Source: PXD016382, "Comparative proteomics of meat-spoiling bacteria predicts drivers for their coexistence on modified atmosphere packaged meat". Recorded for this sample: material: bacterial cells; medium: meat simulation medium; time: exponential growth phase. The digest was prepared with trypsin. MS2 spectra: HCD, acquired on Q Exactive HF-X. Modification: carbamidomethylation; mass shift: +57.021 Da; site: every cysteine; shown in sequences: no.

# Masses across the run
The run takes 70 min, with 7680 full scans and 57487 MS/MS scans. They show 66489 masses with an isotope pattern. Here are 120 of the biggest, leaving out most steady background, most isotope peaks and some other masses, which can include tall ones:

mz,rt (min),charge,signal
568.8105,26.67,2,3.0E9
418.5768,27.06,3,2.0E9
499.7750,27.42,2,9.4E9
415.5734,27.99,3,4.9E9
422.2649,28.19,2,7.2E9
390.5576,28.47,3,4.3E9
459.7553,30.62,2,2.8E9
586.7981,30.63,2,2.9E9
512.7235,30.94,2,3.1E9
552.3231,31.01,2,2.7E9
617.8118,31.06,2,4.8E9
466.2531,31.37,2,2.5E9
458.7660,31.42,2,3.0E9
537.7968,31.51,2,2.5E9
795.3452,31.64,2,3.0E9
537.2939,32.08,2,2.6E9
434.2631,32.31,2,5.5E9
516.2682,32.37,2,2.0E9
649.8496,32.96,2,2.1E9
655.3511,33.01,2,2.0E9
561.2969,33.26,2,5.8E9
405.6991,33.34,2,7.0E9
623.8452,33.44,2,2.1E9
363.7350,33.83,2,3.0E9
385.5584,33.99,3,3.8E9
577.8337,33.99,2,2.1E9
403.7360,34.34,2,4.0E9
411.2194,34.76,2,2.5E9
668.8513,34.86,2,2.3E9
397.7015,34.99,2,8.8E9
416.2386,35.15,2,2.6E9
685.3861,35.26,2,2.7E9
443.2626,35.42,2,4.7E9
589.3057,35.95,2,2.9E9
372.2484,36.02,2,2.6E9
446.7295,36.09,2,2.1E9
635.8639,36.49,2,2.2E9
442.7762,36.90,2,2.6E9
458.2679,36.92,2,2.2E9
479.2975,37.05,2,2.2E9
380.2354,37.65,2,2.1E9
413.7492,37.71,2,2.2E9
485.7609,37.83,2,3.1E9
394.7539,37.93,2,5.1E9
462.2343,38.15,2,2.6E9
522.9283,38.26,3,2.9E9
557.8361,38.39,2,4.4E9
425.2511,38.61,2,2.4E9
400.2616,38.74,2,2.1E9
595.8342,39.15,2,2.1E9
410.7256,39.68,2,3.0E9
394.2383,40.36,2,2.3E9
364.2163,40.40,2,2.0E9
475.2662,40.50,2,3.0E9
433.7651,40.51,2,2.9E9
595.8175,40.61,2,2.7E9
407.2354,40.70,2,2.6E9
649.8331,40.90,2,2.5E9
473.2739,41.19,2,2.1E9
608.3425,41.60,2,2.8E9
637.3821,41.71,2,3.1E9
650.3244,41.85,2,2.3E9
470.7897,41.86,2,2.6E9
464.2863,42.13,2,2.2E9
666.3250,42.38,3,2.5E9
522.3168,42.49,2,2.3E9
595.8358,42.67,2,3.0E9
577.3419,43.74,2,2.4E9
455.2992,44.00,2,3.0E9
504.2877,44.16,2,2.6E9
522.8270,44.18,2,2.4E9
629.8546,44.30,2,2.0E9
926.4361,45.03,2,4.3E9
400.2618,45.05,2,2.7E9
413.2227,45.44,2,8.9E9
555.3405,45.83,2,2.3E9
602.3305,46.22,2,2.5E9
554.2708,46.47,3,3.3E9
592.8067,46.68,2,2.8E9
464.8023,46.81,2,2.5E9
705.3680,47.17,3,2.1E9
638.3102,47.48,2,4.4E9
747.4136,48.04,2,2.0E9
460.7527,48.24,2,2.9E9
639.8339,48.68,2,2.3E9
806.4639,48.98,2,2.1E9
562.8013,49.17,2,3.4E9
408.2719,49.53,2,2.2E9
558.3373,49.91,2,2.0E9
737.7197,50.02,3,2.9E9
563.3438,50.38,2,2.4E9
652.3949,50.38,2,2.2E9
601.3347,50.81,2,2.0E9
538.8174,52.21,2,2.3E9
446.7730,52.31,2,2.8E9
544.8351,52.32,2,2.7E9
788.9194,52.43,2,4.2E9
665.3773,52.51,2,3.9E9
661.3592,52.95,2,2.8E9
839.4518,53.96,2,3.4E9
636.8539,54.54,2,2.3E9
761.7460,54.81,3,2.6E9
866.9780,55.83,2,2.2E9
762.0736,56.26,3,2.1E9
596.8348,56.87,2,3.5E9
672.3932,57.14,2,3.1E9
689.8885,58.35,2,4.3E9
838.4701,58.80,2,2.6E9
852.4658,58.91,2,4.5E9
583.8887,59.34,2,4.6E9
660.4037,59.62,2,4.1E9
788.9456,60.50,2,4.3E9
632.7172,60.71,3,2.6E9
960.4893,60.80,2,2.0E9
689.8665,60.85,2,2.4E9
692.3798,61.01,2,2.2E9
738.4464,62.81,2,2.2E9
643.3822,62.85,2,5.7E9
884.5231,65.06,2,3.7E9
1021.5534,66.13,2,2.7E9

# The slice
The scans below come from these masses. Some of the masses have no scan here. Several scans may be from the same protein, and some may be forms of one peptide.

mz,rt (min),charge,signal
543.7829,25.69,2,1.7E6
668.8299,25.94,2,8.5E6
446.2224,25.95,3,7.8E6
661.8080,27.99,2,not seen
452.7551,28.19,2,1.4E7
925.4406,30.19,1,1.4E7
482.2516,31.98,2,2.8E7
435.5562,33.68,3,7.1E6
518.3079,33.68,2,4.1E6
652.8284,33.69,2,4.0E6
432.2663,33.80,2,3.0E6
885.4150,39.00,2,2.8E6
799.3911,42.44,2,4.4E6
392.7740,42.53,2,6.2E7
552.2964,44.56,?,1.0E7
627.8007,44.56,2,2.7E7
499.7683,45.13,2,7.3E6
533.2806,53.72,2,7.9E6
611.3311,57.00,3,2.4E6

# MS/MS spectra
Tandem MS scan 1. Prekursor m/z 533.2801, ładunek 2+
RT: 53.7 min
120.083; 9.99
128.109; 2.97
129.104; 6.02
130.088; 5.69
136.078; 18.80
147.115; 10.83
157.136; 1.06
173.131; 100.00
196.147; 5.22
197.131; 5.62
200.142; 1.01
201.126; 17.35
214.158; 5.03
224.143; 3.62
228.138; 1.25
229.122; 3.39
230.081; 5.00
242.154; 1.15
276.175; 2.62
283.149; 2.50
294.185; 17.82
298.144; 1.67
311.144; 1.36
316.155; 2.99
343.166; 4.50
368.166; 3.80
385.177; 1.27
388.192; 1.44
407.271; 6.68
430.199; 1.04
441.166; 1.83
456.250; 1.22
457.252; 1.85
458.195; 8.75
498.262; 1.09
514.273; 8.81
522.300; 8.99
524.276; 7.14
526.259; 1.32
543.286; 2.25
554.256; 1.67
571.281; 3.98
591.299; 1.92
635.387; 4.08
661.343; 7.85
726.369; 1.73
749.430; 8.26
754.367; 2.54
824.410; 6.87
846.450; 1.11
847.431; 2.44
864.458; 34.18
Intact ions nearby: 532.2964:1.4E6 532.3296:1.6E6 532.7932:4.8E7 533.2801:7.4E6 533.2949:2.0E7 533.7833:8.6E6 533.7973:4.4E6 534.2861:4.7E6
Fragment assignments: 147.115 is y1+ +K, 294.185 is y2+ +F, 457.252 is y3+ +Y, 514.273 is y4+ +G, 661.343 is y5+ +F, 824.410 is y6+ +Y, 242.154 is b2+ +QL, 129.104 is y1-H2O+, 130.088 is y1-NH3+, 276.175 is y2-H2O+, 224.143 is b2-H2O+, 388.192 is b3-NH3+, 591.299 is b5-H2O+, 754.367 is b6-H2O+, 214.158 is a2+, 524.276 is precursor-H2O++, 368.166 is int. YFG, 120.083 is Imm-F, 136.078 is Imm-Y
First choice: QLYFGYFK
Reliability: very high, 99%
From: Demethylmenaquinone methyltransferase (menG, A0A1D2JWW0)
Probably co-isolated: SLDNIDLFK, 2+, precursor 532.79. Ions: 201.126 is b2+, 316.155 is b3+, 407.271 is y3+, 430.199 is b4+, 522.300 is y4+, 543.286 is b5+, 635.387 is y5+, 749.430 is y6+, 864.458 is y7+

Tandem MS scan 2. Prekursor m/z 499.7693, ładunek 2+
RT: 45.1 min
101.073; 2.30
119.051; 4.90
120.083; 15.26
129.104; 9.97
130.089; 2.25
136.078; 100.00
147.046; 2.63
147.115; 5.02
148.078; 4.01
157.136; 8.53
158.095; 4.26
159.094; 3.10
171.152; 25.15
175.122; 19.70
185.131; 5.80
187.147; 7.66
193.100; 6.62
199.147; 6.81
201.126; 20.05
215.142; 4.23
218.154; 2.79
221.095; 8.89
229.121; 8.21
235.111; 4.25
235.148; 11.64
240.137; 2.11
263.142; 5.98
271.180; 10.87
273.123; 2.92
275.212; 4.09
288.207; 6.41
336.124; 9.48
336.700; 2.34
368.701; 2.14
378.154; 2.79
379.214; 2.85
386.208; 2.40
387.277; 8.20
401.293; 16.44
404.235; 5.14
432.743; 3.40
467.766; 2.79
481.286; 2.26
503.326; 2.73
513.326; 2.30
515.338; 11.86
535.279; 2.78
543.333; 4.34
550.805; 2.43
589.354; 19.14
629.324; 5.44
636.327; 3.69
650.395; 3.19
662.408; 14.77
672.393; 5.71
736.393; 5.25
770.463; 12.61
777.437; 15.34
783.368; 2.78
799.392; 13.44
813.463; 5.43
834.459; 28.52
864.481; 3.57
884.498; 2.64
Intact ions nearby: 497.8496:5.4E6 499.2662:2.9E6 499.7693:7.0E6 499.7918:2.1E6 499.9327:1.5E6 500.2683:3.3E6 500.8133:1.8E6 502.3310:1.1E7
Fragment assignments: 175.122 is y1+ +R, 288.207 is y2+ +L, 387.277 is y3+ +V, 515.338 is y4+ +Q, 662.408 is y5+ +F, 777.437 is y6+ +D, 834.459 is y7+ +G, 221.095 is b2+ +YG, 336.124 is b3+ +D, 158.095 is y1-NH3+, 271.180 is y2-NH3+, 193.100 is a2+, 101.073 is Imm-Q, 120.083 is Imm-F, 136.078 is Imm-Y
First choice: YGDFQVLR via the M+1 peak
Reliability: high, 90%
Alternative assignments: YVM(+15.99)PLFGR (very low, 5%)
From: N-acetylmuramoyl-L-alanine amidase (CNY62_01995, A0A291KEC5)

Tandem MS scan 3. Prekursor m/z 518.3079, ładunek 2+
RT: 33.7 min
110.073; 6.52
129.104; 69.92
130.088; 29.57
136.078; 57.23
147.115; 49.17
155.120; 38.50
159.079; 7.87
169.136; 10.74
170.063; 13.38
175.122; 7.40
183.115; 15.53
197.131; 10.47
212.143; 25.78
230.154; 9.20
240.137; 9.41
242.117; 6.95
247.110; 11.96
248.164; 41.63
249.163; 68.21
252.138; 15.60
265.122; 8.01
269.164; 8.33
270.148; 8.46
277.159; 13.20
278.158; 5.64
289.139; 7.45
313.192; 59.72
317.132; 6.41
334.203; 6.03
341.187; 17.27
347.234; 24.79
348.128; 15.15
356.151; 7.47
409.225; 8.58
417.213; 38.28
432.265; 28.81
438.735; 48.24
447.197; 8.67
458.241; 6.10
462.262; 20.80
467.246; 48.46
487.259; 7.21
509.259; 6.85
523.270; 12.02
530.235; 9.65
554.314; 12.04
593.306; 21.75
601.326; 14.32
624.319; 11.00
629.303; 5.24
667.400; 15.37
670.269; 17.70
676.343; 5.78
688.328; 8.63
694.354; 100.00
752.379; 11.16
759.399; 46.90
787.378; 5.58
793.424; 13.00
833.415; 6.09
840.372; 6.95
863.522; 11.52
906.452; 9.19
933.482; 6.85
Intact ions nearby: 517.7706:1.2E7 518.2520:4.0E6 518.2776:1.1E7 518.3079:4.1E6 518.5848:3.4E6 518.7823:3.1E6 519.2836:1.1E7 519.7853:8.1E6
Fragment assignments: 175.122 is y1+ +R, 554.314 is y4+ +HEL, 667.400 is y5+ +I, 334.203 is y5++, 863.522 is y7+ +PV, 432.265 is y7++, 270.148 is b3+ +ATP, 252.138 is b3-H2O+, 110.073 is Imm-H
First choice: ATPVIHELR
Reliability: high, 90%
From: Glutamyl-tRNA reductase (hemA, A0A1D2KTM0)

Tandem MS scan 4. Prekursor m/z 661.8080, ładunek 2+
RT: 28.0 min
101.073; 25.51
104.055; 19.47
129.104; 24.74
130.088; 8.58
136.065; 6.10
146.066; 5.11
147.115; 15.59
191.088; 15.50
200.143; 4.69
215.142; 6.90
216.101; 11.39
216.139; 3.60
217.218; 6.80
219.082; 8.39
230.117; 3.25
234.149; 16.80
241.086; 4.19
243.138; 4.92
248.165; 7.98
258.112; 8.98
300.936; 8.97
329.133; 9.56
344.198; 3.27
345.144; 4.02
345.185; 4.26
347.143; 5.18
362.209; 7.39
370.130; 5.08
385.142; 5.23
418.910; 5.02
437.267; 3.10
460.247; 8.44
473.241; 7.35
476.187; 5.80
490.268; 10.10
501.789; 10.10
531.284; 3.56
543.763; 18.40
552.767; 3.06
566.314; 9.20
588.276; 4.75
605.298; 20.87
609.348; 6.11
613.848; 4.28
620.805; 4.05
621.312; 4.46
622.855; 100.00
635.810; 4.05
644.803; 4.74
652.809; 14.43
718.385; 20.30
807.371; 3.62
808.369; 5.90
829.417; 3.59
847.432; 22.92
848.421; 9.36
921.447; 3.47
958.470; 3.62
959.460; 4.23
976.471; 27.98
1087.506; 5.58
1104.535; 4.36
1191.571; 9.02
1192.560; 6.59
Fragment assignments: 147.115 is y1+ +K, 234.149 is y2+ +S, 362.209 is y3+ +Q, 490.268 is y4+ +Q, 605.298 is y5+ +D, 718.385 is y6+ +L, 847.432 is y7+ +E, 976.471 is y8+ +E, 1104.535 is y9+ +Q, 552.767 is y9++, 1191.571 is y10+ +S, 219.082 is b2+ +MS, 347.143 is b3+ +Q, 476.187 is b4+ +E, 129.104 is y1-H2O+, 130.088 is y1-NH3+, 216.139 is y2-H2O+, 344.198 is y3-H2O+, 345.185 is y3-NH3+, 473.241 is y4-NH3+, 588.276 is y5-NH3+, 829.417 is y7-H2O+, 958.470 is y8-H2O+, 1087.506 is y9-NH3+, 543.763 is y9-H2O++, 329.133 is b3-H2O+, 191.088 is a2+, 652.809 is precursor-H2O++, 215.142 is int. EL-CO, 216.101 is int. SQ, 230.117 is int. QE-CO, 243.138 is int. EL, 258.112 is int. QE, 345.144 is int. SQE, 101.073 is Imm-Q, 104.055 is Imm-M
First choice: MSQEELDQQSK
Reliability: very high, 99%
From: Demethylmenaquinone methyltransferase (menG, A0A1D2JWW0)

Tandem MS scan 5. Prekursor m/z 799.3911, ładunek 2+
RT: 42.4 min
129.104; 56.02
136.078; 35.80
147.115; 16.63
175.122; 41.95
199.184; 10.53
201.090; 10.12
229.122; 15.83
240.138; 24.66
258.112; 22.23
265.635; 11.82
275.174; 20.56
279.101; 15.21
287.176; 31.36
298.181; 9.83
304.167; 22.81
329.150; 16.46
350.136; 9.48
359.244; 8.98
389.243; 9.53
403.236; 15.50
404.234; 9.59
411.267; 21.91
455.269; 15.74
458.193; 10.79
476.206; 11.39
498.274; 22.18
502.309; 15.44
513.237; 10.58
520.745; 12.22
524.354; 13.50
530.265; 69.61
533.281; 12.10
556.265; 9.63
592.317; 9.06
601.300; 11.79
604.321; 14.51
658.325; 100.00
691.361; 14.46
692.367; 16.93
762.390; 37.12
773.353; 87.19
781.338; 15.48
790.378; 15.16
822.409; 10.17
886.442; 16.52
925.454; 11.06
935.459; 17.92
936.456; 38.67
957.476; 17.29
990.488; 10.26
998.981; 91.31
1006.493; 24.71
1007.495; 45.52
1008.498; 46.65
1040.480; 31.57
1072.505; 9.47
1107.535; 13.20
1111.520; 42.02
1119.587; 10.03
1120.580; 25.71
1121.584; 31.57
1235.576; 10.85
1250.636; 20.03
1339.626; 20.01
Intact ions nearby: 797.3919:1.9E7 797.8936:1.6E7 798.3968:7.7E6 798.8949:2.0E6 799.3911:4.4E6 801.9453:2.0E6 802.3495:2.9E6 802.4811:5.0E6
Fragment assignments: 147.115 is y1+ +K, 275.174 is y3+ +GA, 403.236 is y4+ +Q, 502.309 is y5+ +V, 1107.535 is y10+, 1339.626 is y12+ +TM, 129.104 is y1-H2O+, 240.138 is b2-H2O+, 790.378 is precursor-NH3++
First choice: KETMDDMMIVQGAK via the M+1 peak
Reliability: high, 85%
Alternative assignments: something else (very low, 15%)
From: Demethylmenaquinone methyltransferase (menG, A0A1D2JWW0)

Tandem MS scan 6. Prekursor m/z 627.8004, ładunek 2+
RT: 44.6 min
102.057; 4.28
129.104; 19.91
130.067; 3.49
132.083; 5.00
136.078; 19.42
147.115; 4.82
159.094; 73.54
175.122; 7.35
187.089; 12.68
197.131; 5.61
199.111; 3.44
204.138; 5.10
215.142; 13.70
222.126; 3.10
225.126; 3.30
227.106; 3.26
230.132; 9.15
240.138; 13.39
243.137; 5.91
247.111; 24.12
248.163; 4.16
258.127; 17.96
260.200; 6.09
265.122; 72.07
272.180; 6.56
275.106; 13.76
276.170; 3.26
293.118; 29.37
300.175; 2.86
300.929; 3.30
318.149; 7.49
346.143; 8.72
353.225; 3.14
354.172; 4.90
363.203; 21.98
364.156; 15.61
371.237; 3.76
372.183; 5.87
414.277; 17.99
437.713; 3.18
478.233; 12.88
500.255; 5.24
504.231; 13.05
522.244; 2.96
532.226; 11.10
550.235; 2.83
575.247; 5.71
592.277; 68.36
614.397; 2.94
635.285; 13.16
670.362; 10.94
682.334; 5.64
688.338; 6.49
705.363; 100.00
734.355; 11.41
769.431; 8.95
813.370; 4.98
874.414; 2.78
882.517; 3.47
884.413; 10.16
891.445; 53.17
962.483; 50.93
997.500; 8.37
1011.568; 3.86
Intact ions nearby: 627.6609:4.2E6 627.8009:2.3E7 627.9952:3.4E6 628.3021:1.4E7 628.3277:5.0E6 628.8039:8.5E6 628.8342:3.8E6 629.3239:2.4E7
Fragment assignments: 175.122 is y1+ +R, 276.170 is y2+ +T, 363.203 is y3+ +S, 478.233 is y4+ +D, 592.277 is y5+ +N, 705.363 is y6+ +L, 891.445 is y7+ +W, 962.483 is y8+ +A, 293.118 is b2+ +EY, 364.156 is b3+ +A, 550.235 is b4+ +W, 575.247 is y5-NH3+, 688.338 is y6-NH3+, 874.414 is y7-NH3+, 437.713 is y7-NH3++, 275.106 is b2-H2O+, 346.143 is b3-H2O+, 532.226 is b4-H2O+, 102.057 is a1+, 265.122 is a2+, 522.244 is a4+, 230.132 is int. AW-CO, 258.127 is int. AW, 272.180 is int. WL-CO, 300.175 is int. WL, 136.078 is Imm-Y, 159.094 is Imm-W
First choice: EYAWLNDSTR
Reliability: very high, 99%
From: Demethylmenaquinone methyltransferase (menG, A0A1D2JWW0)
Probably co-isolated: SFREDVPEGSYTVPLGK, 3+, precursor 627.66. Ions: 147.115 is y1+, 204.138 is y2+, 414.277 is y4+, 614.397 is y6+, 635.285 is b5+, 734.355 is b6+

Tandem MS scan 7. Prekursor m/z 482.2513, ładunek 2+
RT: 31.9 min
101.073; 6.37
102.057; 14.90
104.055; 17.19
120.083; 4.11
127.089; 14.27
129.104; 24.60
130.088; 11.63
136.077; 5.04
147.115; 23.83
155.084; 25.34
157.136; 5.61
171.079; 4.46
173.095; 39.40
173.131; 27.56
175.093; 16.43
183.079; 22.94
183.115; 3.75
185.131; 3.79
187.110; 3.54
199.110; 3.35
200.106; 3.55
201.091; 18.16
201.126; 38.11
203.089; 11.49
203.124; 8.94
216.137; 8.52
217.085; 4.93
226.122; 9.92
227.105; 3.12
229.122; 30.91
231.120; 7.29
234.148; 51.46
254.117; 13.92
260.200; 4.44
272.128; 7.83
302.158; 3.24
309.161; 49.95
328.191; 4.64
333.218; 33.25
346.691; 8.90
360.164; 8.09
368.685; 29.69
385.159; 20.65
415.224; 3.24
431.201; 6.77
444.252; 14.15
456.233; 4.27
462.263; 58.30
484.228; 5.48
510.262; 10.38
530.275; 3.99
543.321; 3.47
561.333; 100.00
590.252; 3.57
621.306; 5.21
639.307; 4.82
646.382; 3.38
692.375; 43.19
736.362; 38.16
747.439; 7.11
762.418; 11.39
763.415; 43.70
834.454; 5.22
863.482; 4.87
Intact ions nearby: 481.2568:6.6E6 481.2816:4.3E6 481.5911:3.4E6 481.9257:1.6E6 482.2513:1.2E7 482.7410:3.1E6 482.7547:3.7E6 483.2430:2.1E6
Fragment assignments: 147.115 is y1+ +K, 234.148 is y2+ +S, 333.218 is y3+ +V, 462.263 is y4+ +E, 561.333 is y5+ +V, 692.375 is y6+ +M, 346.691 is y6++, 763.415 is y7+ +A, 834.454 is y8+ +A, 201.091 is b2+ +EA, 272.128 is b3+ +A, 129.104 is y1-H2O+, 130.088 is y1-NH3+, 216.137 is y2-H2O+, 444.252 is y4-H2O+, 543.321 is y5-H2O+, 183.079 is b2-H2O+, 254.117 is b3-H2O+, 385.159 is b4-H2O+, 484.228 is b5-H2O+, 102.057 is a1+, 173.095 is a2+, 175.093 is int. AM-CO, 187.110 is int. VS, 201.126 is int. VE-CO, 203.089 is int. AM, 203.124 is int. MV-CO, 229.122 is int. VE, 231.120 is int. MV, 302.158 is int. AMV, 328.191 is int. VEV, 360.164 is int. MVE, 415.224 is int. VEVS, 431.201 is int. AMVE, 104.055 is Imm-M
First choice: EAAMVEVSK
Reliability: very high, 99%
From: Glutamyl-tRNA reductase (hemA, A0A1D2KTM0)

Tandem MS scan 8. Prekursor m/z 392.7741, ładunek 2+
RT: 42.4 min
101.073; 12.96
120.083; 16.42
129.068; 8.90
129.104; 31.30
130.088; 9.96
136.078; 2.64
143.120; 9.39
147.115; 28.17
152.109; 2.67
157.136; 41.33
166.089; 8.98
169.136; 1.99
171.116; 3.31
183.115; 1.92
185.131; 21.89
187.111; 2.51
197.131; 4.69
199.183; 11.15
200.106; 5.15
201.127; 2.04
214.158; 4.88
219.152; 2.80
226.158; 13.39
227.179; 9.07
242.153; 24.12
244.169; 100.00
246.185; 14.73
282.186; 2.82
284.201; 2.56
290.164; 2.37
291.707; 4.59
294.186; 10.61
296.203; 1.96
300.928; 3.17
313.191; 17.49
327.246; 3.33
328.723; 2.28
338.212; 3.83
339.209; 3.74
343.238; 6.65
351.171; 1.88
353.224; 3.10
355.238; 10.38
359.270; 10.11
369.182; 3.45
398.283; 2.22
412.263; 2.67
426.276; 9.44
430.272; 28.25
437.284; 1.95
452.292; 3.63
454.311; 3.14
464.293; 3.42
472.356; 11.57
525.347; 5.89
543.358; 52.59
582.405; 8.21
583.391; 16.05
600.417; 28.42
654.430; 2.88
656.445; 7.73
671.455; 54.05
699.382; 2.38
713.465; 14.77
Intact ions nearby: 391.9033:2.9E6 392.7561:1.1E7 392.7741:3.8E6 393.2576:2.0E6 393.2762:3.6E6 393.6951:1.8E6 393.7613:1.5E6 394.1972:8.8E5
Fragment assignments: 147.115 is y1+ +K, 246.185 is y2+ +V, 359.270 is y3+ +L, 472.356 is y4+ +L, 600.417 is y5+ +Q, 671.455 is y6+ +A, 185.131 is b2+ +LA, 313.191 is b3+ +Q, 426.276 is b4+ +L, 129.104 is y1-H2O+, 130.088 is y1-NH3+, 583.391 is y5-NH3+, 654.430 is y6-NH3+, 157.136 is a2+, 398.283 is a4+, 355.238 is int. QLL, 454.311 is int. QLLV, 101.073 is Imm-Q
First choice: LAQLLVK
Reliability: very high, 99%
From: Demethylmenaquinone methyltransferase (menG, A0A1D2JWW0)

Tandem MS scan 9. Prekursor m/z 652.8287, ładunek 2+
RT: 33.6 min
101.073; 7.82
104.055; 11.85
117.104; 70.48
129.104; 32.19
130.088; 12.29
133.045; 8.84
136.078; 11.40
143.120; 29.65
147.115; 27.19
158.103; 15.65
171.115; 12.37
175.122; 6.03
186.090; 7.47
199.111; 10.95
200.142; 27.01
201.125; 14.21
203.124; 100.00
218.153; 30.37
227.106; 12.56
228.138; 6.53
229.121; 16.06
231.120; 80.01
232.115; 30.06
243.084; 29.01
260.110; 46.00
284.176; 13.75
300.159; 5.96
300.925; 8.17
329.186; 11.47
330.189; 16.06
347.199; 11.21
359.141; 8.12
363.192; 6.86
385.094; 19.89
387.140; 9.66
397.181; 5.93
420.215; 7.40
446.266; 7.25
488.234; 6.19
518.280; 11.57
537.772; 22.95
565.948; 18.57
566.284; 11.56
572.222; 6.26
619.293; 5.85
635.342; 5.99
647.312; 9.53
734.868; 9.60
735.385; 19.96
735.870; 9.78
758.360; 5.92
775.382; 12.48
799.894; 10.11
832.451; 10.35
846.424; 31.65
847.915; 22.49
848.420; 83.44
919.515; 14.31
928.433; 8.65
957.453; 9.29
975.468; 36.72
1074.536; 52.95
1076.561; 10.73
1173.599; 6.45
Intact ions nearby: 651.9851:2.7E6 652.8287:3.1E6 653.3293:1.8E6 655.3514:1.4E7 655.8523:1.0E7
Fragment assignments: 147.115 is y1+ +K, 284.176 is y2+ +H, 518.280 is y4+ +SF, 775.382 is y6+ +QE, 846.424 is y7+ +A, 975.468 is y8+ +E, 488.234 is y8++, 1074.536 is y9+ +V, 537.772 is y9++, 1173.599 is y10+ +V, 231.120 is b2+ +MV, 330.189 is b3+ +V, 129.104 is y1-H2O+, 130.088 is y1-NH3+, 758.360 is y6-NH3+, 957.453 is y8-H2O+, 203.124 is a2+, 300.159 is int. VEA, 101.073 is Imm-Q, 104.055 is Imm-M
First choice: MVVEAQESFHK
Reliability: very high, 99%
From: Glutamyl-tRNA reductase (hemA, A0A1D2KTM0)

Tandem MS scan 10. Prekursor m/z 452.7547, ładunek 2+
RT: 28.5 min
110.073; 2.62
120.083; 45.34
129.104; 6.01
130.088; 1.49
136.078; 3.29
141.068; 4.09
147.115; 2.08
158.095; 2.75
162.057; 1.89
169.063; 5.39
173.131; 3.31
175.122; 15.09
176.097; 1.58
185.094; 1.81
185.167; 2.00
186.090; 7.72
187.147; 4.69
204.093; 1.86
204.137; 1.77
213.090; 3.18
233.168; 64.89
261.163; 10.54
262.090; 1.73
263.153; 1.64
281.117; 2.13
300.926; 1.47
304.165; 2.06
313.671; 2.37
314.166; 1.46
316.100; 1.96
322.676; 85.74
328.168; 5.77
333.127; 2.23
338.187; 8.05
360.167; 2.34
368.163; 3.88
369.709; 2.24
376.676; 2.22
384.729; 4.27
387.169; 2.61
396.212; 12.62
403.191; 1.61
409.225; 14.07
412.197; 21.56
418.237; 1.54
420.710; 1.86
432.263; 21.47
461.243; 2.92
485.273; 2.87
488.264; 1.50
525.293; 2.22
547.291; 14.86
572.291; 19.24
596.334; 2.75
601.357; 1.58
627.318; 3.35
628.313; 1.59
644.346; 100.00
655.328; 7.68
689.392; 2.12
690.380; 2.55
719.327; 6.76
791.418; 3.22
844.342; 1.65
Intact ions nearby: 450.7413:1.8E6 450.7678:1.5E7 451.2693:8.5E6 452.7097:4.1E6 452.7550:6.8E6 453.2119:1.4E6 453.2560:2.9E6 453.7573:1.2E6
Fragment assignments: 175.122 is y1+ +R, 304.165 is y2+ +E, 432.263 is y3+ +K, 547.291 is y4+ +D, 644.346 is y5+ +P, 322.676 is y5++, 791.418 is y6+ +F, 396.212 is y6++, 261.163 is b2+ +LF, 158.095 is y1-NH3+, 627.318 is y5-NH3+, 313.671 is y5-H2O++, 314.166 is y5-NH3++, 233.168 is a2+, 185.094 is int. PD-CO, 213.090 is int. PD, 120.083 is Imm-F
First choice: LFPDKER
Reliability: very high, 99%
From: Demethylmenaquinone methyltransferase (menG, A0A1D2JWW0)
Probably co-isolated: ANM(+15.99)YAYR, 2+, precursor 452.71. Ions: 186.090 is b2+, 333.127 is b3+, 338.187 is y2+, 409.225 is y3+, 572.291 is y4+, 719.327 is y5+

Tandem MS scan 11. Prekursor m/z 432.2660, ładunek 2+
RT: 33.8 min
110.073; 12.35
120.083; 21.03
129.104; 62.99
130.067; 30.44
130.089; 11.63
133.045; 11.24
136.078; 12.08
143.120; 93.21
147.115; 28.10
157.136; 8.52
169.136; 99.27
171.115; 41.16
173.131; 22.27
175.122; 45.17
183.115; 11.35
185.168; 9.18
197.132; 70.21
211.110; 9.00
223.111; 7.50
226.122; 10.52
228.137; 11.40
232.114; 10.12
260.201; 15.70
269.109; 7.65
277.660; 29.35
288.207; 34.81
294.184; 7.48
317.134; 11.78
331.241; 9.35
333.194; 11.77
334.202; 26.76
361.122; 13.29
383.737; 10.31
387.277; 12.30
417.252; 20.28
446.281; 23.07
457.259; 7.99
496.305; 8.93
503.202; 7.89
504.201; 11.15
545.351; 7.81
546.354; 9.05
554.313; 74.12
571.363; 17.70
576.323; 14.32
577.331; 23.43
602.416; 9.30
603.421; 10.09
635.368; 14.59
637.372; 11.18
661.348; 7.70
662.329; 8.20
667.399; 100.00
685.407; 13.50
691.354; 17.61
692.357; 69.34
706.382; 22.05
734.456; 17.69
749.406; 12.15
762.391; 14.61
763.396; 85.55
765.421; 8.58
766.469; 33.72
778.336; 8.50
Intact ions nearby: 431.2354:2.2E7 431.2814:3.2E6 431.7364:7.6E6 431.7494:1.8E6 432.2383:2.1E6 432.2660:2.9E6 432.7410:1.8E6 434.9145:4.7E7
Relative to scan 3, the neutral mass is about 172.08 Da lighter. The peaks in common include scan 3's y1+, y4+, y5+ and y5++.
Fragment assignments: 175.122 is y1+ +R, 288.207 is y2+ +L, 417.252 is y3+ +E, 554.313 is y4+ +H, 277.660 is y4++, 667.399 is y5+ +I, 334.202 is y5++, 766.469 is y6+ +V, 383.737 is y6++, 197.132 is b2+ +PV, 576.323 is b5+ +IHE, 169.136 is a2+, 110.073 is Imm-H
First choice: PVIHELR
Reliability: very high, 99%
From: Glutamyl-tRNA reductase (hemA, A0A1D2KTM0)

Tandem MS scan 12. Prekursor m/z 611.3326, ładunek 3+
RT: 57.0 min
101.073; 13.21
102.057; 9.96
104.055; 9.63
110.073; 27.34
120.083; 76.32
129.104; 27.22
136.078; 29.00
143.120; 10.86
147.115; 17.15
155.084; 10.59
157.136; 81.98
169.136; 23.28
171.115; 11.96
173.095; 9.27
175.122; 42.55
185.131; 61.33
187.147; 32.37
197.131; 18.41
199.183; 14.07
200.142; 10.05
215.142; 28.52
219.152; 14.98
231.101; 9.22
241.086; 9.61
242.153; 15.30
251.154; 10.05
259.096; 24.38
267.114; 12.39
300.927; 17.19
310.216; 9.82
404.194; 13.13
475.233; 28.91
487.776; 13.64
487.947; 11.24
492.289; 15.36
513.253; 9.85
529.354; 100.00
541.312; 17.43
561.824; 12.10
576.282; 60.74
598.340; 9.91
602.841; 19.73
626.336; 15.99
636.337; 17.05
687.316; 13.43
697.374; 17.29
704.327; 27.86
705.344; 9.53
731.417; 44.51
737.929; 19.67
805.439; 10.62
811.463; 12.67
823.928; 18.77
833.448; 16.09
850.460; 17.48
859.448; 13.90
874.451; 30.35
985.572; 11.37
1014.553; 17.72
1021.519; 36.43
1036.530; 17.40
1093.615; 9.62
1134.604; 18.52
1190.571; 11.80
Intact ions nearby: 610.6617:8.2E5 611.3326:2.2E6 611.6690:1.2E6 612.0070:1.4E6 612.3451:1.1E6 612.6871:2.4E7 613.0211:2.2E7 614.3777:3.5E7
Fragment assignments: 175.122 is y1+ +R, 404.194 is y3+ +ND, 475.233 is y4+ +A, 576.282 is y5+ +T, 874.451 is y8+ +GLQ, 1021.519 is y9+ +F, 1134.604 is y10+ +L, 636.337 is y11++ +H, 823.928 is y14++ +FVE, 859.448 is y15++ +A, 185.131 is b2+ +LA, 697.374 is b6+, 1014.553 is b9+ +LFG, 687.316 is y6-NH3+, 157.136 is a2+, 143.120 is int. GL-CO, 155.084 is int. TA-H2O, 171.115 is int. GL, 173.095 is int. TA, 242.153 is int. LQ, 251.154 is int. HL, 267.114 is int. EH, 513.253 is int. FVEH, 101.073 is Imm-Q, 102.057 is Imm-E, 110.073 is Imm-H, 120.083 is Imm-F
First choice: LAFVEHLFGLQTANDR via the M+1 peak
Reliability: very high, 99%
From: Glutamyl-tRNA reductase (hemA, A0A1D2KTM0)

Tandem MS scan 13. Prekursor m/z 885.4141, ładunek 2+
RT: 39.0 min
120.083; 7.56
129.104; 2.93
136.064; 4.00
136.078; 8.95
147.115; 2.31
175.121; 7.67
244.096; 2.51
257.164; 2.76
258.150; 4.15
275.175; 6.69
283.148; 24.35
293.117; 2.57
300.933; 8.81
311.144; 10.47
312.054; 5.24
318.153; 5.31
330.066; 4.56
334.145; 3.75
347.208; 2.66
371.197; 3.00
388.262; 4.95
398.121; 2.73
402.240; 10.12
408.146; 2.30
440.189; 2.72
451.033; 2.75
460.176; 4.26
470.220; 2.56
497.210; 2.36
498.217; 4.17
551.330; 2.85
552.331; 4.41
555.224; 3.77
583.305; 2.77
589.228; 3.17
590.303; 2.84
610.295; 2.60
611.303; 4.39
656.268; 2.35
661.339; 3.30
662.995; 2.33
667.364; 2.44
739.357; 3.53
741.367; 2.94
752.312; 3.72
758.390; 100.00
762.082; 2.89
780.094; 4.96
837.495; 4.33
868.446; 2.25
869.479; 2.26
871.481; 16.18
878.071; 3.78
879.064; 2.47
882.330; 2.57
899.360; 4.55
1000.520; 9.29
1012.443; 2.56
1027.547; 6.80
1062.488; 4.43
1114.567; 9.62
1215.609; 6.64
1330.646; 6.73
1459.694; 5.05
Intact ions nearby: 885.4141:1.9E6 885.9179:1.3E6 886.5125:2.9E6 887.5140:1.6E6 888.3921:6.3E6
Fragment assignments: 175.121 is y1+ +R, 347.208 is y3+ +TA, 590.303 is y5+ +NE, 661.339 is y6+ +A, 758.390 is y7+ +P, 871.481 is y8+ +I, 1000.520 is y9+ +E, 1114.567 is y10+ +N, 1215.609 is y11+ +T, 1330.646 is y12+ +D, 1459.694 is y13+ +E, 311.144 is b2+ +FY, 440.189 is b3+ +E, 555.224 is b4+ +D, 656.268 is b5+ +T, 899.360 is b7+ +NE, 1012.443 is b8+ +I, 741.367 is y7-NH3+, 882.330 is b7-NH3+, 283.148 is a2+, 244.096 is int. NE, 293.117 is int. YE, 408.146 is int. YED, 460.176 is int. EDTN, 120.083 is Imm-F, 136.078 is Imm-Y
First choice: FYEDTNEIPANETAR
Reliability: very high, 99%
From: Maltodextrin-binding protein (mdxE, A0A2X0RZ96)

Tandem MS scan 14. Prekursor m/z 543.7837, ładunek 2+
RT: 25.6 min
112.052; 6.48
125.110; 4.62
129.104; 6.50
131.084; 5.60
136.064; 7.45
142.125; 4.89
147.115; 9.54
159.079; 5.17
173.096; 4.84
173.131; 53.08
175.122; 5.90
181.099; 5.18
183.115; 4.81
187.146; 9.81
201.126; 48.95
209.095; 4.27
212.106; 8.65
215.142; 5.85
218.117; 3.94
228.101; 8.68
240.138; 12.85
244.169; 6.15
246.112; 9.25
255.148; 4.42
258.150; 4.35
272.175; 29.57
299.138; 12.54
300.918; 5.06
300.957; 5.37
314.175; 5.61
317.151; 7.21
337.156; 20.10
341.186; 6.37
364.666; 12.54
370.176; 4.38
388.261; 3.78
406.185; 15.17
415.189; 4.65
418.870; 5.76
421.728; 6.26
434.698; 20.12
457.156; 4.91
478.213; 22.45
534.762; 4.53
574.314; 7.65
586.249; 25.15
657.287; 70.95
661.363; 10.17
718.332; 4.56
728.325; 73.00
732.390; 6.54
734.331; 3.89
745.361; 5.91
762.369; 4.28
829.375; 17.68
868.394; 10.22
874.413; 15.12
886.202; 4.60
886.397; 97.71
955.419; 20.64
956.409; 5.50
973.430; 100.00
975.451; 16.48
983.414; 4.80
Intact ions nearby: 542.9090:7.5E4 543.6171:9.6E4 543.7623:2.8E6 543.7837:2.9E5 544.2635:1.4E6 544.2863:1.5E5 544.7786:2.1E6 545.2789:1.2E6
Fragment assignments: 147.115 is y1+ +K, 388.261 is y4+ +AAV, 661.363 is y7+ +SAD, 732.390 is y8+ +A, 129.104 is y1-H2O+, 421.728 is y9-H2O++, 209.095 is b2-H2O+, 337.156 is b3-H2O+
First choice: EPQASADAAVK
Reliability: high, 90%
From: Maltodextrin-binding protein (mdxE, A0A2X0RZ96)

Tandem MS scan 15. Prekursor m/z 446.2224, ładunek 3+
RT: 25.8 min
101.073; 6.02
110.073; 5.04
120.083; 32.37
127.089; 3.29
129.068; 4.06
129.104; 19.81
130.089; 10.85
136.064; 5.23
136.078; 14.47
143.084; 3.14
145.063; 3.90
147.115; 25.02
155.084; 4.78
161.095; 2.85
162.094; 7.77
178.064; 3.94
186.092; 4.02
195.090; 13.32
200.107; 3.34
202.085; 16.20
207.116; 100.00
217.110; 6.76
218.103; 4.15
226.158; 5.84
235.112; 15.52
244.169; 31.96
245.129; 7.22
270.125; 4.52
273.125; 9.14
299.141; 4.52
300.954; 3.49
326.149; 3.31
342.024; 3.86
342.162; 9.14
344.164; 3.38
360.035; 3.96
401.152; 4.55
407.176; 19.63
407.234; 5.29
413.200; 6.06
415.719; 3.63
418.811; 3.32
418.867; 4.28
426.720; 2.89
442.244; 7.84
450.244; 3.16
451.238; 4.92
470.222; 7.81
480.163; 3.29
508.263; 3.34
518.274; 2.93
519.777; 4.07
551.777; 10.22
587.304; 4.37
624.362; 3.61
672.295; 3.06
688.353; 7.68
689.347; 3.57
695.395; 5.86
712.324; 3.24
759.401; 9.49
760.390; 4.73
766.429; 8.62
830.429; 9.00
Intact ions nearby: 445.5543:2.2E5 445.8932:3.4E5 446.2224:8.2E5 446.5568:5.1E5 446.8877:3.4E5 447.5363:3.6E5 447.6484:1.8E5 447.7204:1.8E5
Fragment assignments: 147.115 is y1+ +K, 450.244 is y4+ +M(+15.99)GV, 587.304 is y5+ +H, 688.353 is y6+ +T, 830.429 is y8+ +AA, 415.719 is y8++, 451.238 is y9++ +A, 508.263 is y11++ +GG, 551.777 is y12++ +S, 235.112 is b2+ +SF, 129.104 is y1-H2O+, 130.089 is y1-NH3+, 217.110 is y4-NH3++, 695.395 is y7-CH4SO+, 766.429 is y8-CH4SO+, 519.777 is y12-CH4SO++, 207.116 is a2+, 101.073 is int. GA-CO, 129.068 is int. GA, 143.084 is int. AA, 145.063 is int. SG, 186.092 is int. GGA, 200.107 is int. GAA, 202.085 is int. SGG, 273.125 is int. SGGA, 110.073 is Imm-H, 120.083 is Imm-F
First choice: SFSGGAAATHM(+15.99)GVK
Reliability: very high, 99%
From: Demethylmenaquinone methyltransferase (menG, A0A1D2JWW0)

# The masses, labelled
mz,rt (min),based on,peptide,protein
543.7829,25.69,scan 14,EPQASADAAVK,mdxE
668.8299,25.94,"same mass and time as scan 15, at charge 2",SFSGGAAATHM(+15.99)GVK,menG
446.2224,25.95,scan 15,SFSGGAAATHM(+15.99)GVK,menG
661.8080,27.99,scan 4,MSQEELDQQSK,menG
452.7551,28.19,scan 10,LFPDKER,menG
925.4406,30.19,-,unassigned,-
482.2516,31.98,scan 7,EAAMVEVSK,hemA
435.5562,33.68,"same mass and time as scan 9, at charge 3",MVVEAQESFHK,hemA
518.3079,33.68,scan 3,ATPVIHELR,hemA
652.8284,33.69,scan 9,MVVEAQESFHK,hemA
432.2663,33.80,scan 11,PVIHELR,hemA
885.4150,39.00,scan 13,FYEDTNEIPANETAR,mdxE
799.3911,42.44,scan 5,KETMDDMMIVQGAK via the M+1 peak,menG
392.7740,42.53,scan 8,LAQLLVK,menG
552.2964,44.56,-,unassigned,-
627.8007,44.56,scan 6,EYAWLNDSTR,menG
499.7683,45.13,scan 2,YGDFQVLR via the M+1 peak,N-acetylmuramoyl-L-alanine amidase (A0A291KEC5)
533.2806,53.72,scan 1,QLYFGYFK,menG
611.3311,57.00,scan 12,LAFVEHLFGLQTANDR via the M+1 peak,hemA

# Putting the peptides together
- Scans 1, 4, 5, 6, 8, 10 and 15: 7 peptides of Demethylmenaquinone methyltransferase (menG, A0A1D2JWW0). These scans cover residues 1-11, 43-56, 170-177, 193-216 and 226-239 of its 241 residues.
- Scans 3, 7, 9, 11 and 12: 5 peptides of Glutamyl-tRNA reductase (hemA, A0A1D2KTM0). These scans cover residues 312-331, 338-346 and 407-422 of its 430 residues.
- Scans 13 and 14: 2 peptides of Maltodextrin-binding protein (mdxE, A0A2X0RZ96). These scans cover residues 331-345 and 395-405 of its 418 residues.